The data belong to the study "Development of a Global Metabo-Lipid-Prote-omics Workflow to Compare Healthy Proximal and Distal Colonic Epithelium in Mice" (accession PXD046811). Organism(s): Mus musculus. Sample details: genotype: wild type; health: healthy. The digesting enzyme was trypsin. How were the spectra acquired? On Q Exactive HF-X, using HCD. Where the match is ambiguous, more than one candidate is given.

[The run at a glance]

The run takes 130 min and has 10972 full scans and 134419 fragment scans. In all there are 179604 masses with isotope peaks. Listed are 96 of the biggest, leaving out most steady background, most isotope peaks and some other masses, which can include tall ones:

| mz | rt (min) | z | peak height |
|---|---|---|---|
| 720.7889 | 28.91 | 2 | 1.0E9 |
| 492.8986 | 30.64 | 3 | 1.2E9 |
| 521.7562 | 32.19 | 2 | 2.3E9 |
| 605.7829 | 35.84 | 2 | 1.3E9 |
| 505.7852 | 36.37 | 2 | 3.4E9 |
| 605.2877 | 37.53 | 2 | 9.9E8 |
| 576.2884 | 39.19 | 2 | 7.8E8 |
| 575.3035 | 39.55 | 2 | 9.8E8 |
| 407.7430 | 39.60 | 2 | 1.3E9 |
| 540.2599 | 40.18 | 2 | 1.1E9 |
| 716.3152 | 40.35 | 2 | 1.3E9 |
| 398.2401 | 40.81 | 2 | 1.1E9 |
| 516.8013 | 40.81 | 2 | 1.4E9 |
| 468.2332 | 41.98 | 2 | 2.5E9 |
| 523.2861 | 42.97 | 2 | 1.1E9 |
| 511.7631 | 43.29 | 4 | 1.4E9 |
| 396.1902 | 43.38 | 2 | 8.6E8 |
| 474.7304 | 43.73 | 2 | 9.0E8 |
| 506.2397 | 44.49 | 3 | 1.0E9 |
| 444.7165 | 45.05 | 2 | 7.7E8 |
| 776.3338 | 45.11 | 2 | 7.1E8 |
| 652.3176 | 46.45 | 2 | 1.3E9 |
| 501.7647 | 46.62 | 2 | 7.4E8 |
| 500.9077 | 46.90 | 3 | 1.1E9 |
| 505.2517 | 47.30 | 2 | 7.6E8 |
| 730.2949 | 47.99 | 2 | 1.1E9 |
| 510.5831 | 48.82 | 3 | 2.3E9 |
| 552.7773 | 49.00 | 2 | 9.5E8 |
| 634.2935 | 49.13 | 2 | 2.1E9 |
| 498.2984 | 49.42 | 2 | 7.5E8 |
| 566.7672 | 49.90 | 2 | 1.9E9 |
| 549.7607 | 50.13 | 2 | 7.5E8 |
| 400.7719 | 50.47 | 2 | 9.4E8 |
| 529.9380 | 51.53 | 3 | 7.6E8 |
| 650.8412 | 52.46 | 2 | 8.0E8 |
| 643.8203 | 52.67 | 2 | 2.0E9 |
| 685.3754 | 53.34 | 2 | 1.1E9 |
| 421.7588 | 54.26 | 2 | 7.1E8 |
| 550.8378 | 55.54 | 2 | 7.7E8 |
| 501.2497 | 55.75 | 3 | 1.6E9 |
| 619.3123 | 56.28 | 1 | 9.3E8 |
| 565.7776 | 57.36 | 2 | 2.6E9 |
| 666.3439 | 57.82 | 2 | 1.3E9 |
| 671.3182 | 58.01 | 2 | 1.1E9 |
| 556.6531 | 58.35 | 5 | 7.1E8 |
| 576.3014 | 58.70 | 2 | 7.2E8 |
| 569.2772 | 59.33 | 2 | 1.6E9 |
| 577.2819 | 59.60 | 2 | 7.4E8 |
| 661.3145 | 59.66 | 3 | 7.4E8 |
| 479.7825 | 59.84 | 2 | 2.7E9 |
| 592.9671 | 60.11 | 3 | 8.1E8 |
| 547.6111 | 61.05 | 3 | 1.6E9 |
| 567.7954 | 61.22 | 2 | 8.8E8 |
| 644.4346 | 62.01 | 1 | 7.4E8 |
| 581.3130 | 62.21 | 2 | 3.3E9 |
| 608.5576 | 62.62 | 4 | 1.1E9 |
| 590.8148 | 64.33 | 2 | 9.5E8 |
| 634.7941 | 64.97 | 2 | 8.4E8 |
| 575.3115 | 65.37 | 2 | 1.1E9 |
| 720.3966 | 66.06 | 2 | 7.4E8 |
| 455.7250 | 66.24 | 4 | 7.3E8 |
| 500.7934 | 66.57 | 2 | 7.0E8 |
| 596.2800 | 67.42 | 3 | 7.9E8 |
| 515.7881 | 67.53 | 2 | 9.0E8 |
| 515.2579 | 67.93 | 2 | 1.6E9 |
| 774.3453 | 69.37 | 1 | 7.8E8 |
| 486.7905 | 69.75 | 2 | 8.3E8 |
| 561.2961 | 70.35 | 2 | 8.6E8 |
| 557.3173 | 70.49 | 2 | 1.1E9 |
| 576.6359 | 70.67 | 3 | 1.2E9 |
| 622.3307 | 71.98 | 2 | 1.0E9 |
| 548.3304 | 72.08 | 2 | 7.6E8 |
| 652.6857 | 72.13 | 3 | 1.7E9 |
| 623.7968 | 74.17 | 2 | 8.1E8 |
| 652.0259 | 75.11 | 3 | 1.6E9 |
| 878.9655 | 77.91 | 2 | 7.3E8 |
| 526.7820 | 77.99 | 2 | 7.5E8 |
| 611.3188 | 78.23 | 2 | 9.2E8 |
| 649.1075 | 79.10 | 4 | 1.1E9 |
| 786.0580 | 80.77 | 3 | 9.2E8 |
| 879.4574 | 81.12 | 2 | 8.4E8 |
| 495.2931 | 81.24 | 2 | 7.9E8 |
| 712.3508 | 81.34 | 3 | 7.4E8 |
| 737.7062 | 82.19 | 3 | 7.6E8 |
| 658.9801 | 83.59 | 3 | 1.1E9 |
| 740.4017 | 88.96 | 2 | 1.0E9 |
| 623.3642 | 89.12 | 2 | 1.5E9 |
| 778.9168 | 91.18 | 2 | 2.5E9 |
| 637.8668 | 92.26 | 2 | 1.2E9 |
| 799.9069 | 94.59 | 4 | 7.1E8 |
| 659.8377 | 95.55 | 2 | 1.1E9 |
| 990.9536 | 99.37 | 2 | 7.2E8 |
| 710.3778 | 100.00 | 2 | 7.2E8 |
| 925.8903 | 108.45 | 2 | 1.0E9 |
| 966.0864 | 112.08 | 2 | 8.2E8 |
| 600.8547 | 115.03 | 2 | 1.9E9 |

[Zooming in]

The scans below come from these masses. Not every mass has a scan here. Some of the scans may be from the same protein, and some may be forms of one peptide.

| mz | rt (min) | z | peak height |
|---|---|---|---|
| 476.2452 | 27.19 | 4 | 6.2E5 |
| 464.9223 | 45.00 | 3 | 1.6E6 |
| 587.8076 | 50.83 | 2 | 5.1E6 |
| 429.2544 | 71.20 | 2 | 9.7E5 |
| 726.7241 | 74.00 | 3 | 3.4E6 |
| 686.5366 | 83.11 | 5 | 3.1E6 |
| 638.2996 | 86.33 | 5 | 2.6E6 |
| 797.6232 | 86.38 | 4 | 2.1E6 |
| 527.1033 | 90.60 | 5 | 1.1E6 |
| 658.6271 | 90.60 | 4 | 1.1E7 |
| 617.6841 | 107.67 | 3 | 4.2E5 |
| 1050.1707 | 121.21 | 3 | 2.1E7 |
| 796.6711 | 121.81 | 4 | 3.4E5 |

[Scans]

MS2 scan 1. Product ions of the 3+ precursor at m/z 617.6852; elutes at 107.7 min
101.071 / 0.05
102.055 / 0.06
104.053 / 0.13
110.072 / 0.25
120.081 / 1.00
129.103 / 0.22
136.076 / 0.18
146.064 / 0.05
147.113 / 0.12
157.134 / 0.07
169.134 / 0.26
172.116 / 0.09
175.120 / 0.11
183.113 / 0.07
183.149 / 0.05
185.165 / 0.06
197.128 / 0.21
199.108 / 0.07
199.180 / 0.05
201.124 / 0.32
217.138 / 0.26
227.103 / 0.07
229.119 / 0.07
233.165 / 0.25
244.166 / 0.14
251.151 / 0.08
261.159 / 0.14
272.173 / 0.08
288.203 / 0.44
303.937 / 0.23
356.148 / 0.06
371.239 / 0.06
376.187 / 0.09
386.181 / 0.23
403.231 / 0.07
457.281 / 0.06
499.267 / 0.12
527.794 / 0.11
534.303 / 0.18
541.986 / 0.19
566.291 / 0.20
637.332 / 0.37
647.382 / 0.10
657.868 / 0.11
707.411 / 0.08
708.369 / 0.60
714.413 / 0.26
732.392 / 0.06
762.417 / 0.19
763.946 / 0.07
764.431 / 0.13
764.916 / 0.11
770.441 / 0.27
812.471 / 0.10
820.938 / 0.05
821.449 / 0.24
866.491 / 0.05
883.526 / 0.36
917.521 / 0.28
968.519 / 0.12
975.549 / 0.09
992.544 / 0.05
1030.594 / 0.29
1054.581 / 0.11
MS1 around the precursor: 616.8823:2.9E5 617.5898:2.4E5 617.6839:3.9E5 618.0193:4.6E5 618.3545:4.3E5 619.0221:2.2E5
Candidate: KLLNDSVLFLAAYDLR (almost certain)
Ion assignments:
ion	m/z
F immonium	120.081
Y immonium	136.076
b3-H2O^2+	169.134
y1	175.120
internal DL-CO	201.124
internal DL	229.119
internal LF-CO	233.165
internal LF	261.159
y2	288.203
y3	403.231
y4	566.291
y5	637.332
y6	708.369
b7	770.441
y7	821.449
b8-NH3	866.491
b8	883.526
y8	968.519
b9	1030.594

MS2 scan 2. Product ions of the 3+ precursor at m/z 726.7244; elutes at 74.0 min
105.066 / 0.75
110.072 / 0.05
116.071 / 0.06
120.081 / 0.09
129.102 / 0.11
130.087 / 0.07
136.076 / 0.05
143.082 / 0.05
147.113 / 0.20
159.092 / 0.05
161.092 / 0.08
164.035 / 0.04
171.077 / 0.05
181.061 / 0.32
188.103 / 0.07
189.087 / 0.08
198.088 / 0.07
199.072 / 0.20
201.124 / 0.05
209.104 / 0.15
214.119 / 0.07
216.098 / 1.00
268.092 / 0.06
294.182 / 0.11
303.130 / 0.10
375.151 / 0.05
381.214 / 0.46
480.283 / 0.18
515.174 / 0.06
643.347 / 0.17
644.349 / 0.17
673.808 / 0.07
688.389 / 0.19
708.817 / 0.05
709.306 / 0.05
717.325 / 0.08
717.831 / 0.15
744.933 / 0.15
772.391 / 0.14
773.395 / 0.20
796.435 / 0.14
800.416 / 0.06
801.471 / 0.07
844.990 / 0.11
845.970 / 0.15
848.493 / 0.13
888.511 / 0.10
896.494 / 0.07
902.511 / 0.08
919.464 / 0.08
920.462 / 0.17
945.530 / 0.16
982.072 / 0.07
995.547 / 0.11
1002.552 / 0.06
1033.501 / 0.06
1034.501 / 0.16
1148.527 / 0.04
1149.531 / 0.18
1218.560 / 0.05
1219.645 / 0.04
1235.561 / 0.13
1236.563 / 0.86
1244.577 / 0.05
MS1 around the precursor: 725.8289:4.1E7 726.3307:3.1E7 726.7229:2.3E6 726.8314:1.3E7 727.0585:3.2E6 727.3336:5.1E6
Candidate: STGELVVQWHLKPVEQEAK (highly likely)
Ion assignments:
ion	m/z
H immonium	110.072
y1-H2O	129.102
y1-NH3	130.087
y1	147.113
W immonium	159.092
a2	161.092
b2-H2O	171.077
b2	189.087
y2-NH3	201.124
b4	375.151
y13^2+	796.435
y7	800.416
y14^2+	845.970
y15^2+	902.511
y17^2+	995.547

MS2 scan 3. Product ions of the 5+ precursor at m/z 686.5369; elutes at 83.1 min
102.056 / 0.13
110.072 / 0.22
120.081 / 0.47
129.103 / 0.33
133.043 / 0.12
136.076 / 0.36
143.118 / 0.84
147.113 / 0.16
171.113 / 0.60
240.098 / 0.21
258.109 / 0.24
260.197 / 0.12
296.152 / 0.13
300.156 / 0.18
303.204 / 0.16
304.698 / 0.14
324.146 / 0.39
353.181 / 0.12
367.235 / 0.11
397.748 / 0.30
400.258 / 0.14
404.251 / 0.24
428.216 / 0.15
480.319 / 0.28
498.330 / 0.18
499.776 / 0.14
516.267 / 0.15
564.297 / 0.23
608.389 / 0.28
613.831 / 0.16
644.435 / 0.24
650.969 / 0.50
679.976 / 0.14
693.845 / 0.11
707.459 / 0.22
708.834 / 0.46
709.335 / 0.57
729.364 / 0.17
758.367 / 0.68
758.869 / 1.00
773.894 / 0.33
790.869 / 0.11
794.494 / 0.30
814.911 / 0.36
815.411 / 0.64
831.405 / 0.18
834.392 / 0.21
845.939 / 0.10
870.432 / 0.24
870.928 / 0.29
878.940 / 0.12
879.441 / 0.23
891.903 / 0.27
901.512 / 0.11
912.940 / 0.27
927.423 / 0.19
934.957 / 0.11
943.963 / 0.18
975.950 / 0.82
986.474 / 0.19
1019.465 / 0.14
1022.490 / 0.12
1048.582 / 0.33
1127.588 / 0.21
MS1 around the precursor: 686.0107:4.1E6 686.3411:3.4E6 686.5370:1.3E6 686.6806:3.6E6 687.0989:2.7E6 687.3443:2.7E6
Candidate: LKYQHTGAVLDC(cam)AFYDPTHAWSGGLDHQLK (highly likely)
Ion assignments:
ion	m/z
H immonium	110.072
F immonium	120.081
y1-H2O	129.103
C(cam) immonium	133.043
Y immonium	136.076
y1	147.113
y2	260.197
b9^2+	499.776
y14^3+	516.267
b11^2+	613.831
b12^2+	693.845
b13^2+	729.364
y14^2+	773.894
y15^2+	831.405
y16^2+	912.940
y17^2+	986.474

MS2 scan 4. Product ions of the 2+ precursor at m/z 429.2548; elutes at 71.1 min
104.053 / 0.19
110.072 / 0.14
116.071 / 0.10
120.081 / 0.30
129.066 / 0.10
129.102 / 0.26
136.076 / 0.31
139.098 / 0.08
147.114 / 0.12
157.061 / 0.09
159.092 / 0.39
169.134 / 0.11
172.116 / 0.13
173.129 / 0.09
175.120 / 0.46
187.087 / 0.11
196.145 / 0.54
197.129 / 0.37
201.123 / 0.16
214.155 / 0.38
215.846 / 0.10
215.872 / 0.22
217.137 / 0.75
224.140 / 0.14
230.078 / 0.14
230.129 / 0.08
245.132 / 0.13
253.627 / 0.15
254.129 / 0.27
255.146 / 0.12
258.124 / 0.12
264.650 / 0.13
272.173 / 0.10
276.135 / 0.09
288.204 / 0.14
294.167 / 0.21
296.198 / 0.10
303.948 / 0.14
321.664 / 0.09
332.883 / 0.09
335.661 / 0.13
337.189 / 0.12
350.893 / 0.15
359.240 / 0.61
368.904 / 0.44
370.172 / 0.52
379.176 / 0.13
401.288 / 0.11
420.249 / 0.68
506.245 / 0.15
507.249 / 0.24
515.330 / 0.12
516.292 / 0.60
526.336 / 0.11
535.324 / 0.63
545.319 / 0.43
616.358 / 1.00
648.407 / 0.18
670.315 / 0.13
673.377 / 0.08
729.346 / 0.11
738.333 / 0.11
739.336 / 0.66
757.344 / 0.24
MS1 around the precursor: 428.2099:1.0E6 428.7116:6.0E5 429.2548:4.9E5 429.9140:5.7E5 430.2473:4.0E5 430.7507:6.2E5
Candidate: QIAWALR (almost certain)
Ion assignments:
ion	m/z
W immonium	159.092
y1	175.120
a2	214.155
b2-H2O	224.140
y4-NH3^2+	264.650
y2	288.204
y3	359.240
parent-H2O^2+	420.249
y4	545.319
y5	616.358

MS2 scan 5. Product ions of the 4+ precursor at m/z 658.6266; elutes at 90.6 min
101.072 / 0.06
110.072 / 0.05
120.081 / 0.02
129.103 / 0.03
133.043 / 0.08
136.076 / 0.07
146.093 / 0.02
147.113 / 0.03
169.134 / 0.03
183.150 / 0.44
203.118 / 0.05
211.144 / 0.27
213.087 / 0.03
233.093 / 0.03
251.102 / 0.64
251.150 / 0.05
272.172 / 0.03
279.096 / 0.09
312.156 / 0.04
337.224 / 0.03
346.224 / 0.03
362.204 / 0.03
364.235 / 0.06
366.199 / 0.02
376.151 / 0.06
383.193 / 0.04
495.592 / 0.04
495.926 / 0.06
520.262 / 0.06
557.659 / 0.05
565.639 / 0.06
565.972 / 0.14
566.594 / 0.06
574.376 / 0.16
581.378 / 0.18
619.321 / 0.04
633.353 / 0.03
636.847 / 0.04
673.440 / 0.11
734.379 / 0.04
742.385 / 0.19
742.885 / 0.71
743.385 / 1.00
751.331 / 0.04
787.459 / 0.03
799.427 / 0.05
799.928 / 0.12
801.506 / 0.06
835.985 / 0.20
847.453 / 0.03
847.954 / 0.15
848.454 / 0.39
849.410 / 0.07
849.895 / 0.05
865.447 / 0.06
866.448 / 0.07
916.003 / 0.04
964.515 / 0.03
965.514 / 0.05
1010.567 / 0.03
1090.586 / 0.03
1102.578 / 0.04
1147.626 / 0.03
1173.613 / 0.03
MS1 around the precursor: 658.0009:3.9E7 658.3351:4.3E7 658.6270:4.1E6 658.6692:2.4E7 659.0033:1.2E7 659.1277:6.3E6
Candidate: HLLPLVQC(cam)PTLIVHGEKDPLVPR (almost certain)
Ion assignments:
ion	m/z
Q immonium	101.072
H immonium	110.072
C(cam) immonium	133.043
b2	251.150
y2	272.172
b6^2+	337.224
b3-H2O	346.224
b3	364.235
y15^3+	557.659
b5	574.376
y5	581.378
b6	673.440
y14^2+	787.459
b7	801.506
y15^2+	835.985
y16^2+	916.003
y9	1010.567
y10	1147.626
Apparently also in the isolation window: DYPLPDVAHVTMLSASQK (3+, m/z 658.00): y1 147.113, b2 279.096, y3 362.204, b3 376.151, y8 865.447, y9 964.515

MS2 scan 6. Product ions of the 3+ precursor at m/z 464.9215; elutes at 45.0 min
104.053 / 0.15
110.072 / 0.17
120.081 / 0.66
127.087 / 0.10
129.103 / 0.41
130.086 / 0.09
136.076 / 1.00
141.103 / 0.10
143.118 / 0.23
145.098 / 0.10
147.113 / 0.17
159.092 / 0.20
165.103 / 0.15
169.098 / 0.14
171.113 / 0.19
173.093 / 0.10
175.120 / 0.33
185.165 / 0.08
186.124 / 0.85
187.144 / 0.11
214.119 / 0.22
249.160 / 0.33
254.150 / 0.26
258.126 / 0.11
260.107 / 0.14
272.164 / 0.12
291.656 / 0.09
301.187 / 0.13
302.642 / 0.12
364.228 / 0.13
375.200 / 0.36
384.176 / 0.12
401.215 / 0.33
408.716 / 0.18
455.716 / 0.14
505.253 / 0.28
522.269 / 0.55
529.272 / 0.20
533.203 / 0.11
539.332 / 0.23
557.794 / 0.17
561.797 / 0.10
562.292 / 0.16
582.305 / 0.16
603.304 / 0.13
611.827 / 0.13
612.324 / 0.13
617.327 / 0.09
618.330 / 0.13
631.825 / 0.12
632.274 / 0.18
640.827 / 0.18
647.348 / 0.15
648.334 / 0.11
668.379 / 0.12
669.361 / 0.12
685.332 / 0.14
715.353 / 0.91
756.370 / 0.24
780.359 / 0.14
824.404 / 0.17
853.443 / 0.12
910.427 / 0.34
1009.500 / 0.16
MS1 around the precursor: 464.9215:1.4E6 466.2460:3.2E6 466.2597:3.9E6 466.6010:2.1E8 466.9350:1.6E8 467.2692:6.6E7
Candidate: VAVNGVHLHYQR (more likely than not)
Ion assignments:
ion	m/z
H immonium	110.072
Y immonium	136.076
a2	143.118
b2	171.113
y1	175.120
y9^3+	375.200
y9^2+	562.292
y4	603.304
y10^2+	611.827
y10^2+ 13C	612.324
y11^2+	647.348
y6	853.443

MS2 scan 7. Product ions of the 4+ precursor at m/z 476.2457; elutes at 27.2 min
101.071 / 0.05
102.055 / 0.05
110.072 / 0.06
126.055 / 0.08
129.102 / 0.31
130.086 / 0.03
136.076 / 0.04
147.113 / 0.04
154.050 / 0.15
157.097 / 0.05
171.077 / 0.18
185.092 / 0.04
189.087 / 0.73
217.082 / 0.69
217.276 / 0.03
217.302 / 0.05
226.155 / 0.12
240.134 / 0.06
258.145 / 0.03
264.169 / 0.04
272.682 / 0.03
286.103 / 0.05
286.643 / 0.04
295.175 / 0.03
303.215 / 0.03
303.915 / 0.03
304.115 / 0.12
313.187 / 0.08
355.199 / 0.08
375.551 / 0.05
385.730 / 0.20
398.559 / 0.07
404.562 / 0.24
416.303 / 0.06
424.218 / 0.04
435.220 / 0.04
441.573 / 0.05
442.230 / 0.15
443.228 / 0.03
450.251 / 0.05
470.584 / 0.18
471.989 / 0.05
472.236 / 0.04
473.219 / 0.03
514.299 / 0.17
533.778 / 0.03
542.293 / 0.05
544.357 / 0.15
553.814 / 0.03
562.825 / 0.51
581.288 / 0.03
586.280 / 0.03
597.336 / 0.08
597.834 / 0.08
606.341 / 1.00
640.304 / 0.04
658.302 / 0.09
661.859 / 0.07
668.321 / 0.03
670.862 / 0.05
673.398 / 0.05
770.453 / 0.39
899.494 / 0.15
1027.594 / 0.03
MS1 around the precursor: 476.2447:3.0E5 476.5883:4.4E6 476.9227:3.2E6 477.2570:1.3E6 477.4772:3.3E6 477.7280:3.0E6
Candidate: unidentified
Seems to contain ions of: SESPKEPEQLRK (3+, m/z 476.59): y1 147.113, b2 217.082, y2 303.215, b3 304.115, y4 544.357, b6 658.302, y5 673.398, y6 770.453, y7 899.494, y8 1027.594

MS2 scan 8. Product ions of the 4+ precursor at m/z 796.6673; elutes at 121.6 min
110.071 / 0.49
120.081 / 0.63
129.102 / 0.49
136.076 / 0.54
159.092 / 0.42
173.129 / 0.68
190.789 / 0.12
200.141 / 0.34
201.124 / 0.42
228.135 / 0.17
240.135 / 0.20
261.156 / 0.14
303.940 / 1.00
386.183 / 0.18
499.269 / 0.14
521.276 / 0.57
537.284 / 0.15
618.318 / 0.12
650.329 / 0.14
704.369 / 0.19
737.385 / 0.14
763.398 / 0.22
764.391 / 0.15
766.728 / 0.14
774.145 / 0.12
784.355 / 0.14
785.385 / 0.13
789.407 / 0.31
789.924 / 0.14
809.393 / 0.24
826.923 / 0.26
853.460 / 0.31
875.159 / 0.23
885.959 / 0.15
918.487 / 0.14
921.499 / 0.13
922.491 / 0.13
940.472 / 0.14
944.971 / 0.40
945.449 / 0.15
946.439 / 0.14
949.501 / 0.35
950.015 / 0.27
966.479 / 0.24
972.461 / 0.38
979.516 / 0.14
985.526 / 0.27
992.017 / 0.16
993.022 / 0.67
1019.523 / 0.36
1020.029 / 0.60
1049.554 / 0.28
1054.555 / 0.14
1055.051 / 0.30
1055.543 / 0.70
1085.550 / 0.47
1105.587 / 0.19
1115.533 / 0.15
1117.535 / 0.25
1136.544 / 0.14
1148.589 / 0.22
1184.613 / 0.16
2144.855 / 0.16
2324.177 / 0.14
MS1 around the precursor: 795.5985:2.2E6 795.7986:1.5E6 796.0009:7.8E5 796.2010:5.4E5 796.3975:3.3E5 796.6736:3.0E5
Candidate: TFHIFYYLLSGAGEHLKTDLLLEPYNK with an M+1 precursor (more likely than not)
Ion assignments:
ion	m/z
H immonium	110.071
F immonium	120.081
y1-H2O	129.102
Y immonium	136.076
y2	261.156
b3	386.183
b4	499.269
y4	521.276
y6	763.398
b6	809.393
y17^2+	949.501
b7	972.461
y18^2+	993.022
y19^2+	1049.554
b8	1085.550

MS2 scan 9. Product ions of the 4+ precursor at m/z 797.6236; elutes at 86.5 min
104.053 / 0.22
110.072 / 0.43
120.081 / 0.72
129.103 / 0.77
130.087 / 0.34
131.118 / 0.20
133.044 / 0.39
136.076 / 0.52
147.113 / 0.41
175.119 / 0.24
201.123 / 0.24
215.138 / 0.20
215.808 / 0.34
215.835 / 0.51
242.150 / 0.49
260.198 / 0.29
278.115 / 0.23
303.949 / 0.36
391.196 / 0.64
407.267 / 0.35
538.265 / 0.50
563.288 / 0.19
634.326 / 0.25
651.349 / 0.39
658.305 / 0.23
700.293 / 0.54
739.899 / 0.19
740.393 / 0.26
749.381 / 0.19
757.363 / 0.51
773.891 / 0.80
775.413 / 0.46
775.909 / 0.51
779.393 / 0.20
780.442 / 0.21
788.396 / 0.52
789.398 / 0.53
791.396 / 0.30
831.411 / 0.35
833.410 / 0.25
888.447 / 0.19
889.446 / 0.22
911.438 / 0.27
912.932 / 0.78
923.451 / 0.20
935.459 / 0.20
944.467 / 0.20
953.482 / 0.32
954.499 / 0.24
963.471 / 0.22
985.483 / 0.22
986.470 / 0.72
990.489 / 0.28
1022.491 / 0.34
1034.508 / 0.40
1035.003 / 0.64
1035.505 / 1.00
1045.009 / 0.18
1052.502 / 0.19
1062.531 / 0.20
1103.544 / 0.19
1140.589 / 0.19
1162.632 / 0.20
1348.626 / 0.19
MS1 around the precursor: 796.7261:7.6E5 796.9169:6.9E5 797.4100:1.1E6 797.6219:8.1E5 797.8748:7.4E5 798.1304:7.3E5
Against scan 3, the neutral mass is about 241.18 Da lighter. Shared peaks include that scan's y1, y2, y14^2+, y15^2+, y16^2+ and y17^2+.
Candidate: YQHTGAVLDC(cam)AFYDPTHAWSGGLDHQLK (highly likely)
Ion assignments:
ion	m/z
H immonium	110.072
F immonium	120.081
y1-H2O	129.103
y1-NH3	130.087
C(cam) immonium	133.044
Y immonium	136.076
y1	147.113
y2	260.198
b6	658.305
b7	757.363
y14^2+	773.891
y15^2+	831.411
y16^2+	912.932
y9	954.499
b9	985.483
y17^2+	986.470
y10	1140.589

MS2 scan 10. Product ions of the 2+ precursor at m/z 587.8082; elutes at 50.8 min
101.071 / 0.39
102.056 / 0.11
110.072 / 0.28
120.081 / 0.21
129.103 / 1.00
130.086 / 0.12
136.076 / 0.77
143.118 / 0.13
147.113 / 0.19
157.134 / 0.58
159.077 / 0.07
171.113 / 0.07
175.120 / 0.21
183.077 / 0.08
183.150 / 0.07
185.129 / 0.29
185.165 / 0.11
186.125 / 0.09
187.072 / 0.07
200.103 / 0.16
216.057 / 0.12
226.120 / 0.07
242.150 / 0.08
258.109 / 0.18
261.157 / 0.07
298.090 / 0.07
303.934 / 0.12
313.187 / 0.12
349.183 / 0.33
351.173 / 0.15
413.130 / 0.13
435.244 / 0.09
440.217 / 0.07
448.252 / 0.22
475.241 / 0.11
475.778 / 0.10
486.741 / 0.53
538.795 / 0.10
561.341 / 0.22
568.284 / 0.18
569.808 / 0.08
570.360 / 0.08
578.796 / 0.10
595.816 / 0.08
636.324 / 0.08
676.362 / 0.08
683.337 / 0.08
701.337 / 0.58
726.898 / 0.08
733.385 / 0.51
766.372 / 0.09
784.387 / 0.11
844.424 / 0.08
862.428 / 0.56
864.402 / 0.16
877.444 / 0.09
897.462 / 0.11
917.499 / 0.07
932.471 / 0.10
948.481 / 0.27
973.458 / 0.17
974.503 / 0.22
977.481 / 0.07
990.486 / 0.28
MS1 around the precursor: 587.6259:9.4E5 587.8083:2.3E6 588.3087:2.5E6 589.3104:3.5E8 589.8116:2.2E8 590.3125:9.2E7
Candidate: ALQEGDLVSSR (almost certain)
Ion assignments:
ion	m/z
Q immonium	101.071
E immonium	102.056
a2	157.134
y1	175.120
b2	185.129
b3	313.187
y3	349.183
y4	448.252
y9-H2O^2+	486.741
y5	561.341
parent-H2O^2+	578.796
y6	676.362
y7	733.385
y8-H2O	844.424
y8	862.428
y9-NH3	973.458
y9	990.486

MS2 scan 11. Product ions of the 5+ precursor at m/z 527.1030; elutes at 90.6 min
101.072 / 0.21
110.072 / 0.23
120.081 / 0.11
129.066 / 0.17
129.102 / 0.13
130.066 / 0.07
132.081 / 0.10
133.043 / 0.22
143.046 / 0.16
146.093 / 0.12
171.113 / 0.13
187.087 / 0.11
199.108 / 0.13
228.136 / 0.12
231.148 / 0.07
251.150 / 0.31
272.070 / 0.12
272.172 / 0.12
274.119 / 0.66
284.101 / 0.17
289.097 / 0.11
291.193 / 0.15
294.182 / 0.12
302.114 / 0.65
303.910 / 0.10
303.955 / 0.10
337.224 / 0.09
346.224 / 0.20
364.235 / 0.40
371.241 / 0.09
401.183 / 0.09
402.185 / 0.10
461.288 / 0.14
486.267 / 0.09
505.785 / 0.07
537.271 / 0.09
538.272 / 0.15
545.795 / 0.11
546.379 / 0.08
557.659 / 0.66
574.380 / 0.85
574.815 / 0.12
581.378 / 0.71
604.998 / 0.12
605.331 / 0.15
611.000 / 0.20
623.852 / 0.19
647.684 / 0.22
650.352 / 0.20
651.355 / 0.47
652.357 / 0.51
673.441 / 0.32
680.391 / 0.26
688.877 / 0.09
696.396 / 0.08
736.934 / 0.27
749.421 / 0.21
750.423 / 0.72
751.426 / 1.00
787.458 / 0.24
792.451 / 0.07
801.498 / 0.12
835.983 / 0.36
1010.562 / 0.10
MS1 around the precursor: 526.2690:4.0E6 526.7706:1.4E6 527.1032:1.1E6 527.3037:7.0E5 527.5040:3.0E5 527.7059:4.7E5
Same neutral mass as scan 5, in a different charge state and at about the same time. Recurring here: that scan's b6^2+, b7, y2, y5, y9, y14^2+, y15^2+ and y15^3+.
Candidate: HLLPLVQC(cam)PTLIVHGEKDPLVPR (almost certain)
Ion assignments:
ion	m/z
Q immonium	101.072
H immonium	110.072
C(cam) immonium	133.043
internal PT-CO	171.113
internal PT	199.108
internal VQ	228.136
b4^2+	231.148
b2	251.150
y2	272.172
internal QC(cam)	289.097
y5^2+	291.193
b6^2+	337.224
b3-H2O	346.224
b3	364.235
y3	371.241
b4	461.288
y9^2+	505.785
y15^3+	557.659
y5	581.378
y16^3+	611.000
y11^2+	623.852
b6	673.441
y12^2+	680.391
y13^2+	736.934
y14^2+	787.458
b7	801.498
y15^2+	835.983
y9	1010.562
Apparently also in the isolation window: DWVLNEFK (2+, m/z 525.76): y2 294.182, b2 302.114, b3 401.183, y4 537.271, y5 650.352, y6 749.421

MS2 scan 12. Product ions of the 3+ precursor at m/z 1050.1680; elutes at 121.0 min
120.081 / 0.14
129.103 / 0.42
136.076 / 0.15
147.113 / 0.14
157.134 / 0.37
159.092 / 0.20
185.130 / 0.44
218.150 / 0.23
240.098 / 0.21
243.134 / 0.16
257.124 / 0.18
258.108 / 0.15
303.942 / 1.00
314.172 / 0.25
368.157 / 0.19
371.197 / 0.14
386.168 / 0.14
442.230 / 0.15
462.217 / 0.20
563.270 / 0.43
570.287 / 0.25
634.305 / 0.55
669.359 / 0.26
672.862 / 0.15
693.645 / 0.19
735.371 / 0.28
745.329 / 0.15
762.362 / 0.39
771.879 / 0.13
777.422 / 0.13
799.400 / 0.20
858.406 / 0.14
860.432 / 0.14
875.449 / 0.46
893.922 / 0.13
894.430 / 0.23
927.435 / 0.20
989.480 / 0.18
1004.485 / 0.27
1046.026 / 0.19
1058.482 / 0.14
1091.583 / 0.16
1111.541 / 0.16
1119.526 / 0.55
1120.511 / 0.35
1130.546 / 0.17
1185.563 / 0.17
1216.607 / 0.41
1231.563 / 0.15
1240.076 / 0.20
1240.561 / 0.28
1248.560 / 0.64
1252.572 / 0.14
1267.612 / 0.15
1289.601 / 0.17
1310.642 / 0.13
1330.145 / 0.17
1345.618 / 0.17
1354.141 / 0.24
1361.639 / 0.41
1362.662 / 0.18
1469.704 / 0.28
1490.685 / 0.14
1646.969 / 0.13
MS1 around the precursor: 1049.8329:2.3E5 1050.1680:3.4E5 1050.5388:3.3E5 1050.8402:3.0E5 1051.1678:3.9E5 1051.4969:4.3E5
Candidate: ALEQQVEEMKTQLEELEDELQATEDAK with an M+1 precursor (highly likely)
Ion assignments:
ion	m/z
y1-H2O	129.103
y1	147.113
a2	157.134
b2	185.130
y2	218.150
internal EQ-H2O	240.098
internal LE	243.134
internal QQ	257.124
internal EQ	258.108
b3	314.172
internal EQQ-H2O	368.157
internal EQQ	386.168
b4	442.230
y4	462.217
y5	563.270
b5	570.287
y6	634.305
b6	669.359
y7-NH3	745.329
y7	762.362
y8-NH3	858.406
y8	875.449
b15^2+	893.922
b15^2+ 13C	894.430
b8	927.435
y9	1004.485
b9	1058.482
y10	1119.526
y21-NH3^2+	1231.563
y21^2+	1240.076
y11	1248.560
y22^2+	1289.601
y12	1361.639
y13	1490.685

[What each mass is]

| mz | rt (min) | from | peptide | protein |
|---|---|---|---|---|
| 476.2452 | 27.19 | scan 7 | no label | - |
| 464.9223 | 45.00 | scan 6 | VAVNGVHLHYQR (uncertain) | Bphl, if the peptide is right |
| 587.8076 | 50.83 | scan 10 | ALQEGDLVSSR | Exoc1 |
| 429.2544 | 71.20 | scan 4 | QIAWALR | Exoc1 |
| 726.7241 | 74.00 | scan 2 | STGELVVQWHLKPVEQEAK | Mrpl30 |
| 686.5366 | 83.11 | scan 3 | LKYQHTGAVLDC(cam)AFYDPTHAWSGGLDHQLK | Bub3 |
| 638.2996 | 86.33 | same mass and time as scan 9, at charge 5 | YQHTGAVLDC(cam)AFYDPTHAWSGGLDHQLK | Bub3 |
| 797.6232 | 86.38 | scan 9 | YQHTGAVLDC(cam)AFYDPTHAWSGGLDHQLK | Bub3 |
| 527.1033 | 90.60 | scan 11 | HLLPLVQC(cam)PTLIVHGEKDPLVPR | Bphl |
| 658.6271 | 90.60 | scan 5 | HLLPLVQC(cam)PTLIVHGEKDPLVPR | Bphl |
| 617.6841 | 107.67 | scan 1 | KLLNDSVLFLAAYDLR | Tbcc |
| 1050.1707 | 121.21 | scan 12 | ALEQQVEEMKTQLEELEDELQATEDAK with an M+1 precursor | Myh9 |
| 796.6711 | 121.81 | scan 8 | TFHIFYYLLSGAGEHLKTDLLLEPYNK with an M+1 precursor (uncertain) | Myh9, if the peptide is right |

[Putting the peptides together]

- Scans 3 and 9: 2 peptides of Mitotic checkpoint protein BUB3 (Bub3, Q9WVA3). These scans cover residues 51-80 of its 326 residues.
- Scans 4 and 10: 2 peptides of Exocyst complex component 1 (Exoc1, Q8R3S6). These scans cover residues 67-73 and 289-299 of its 894 residues.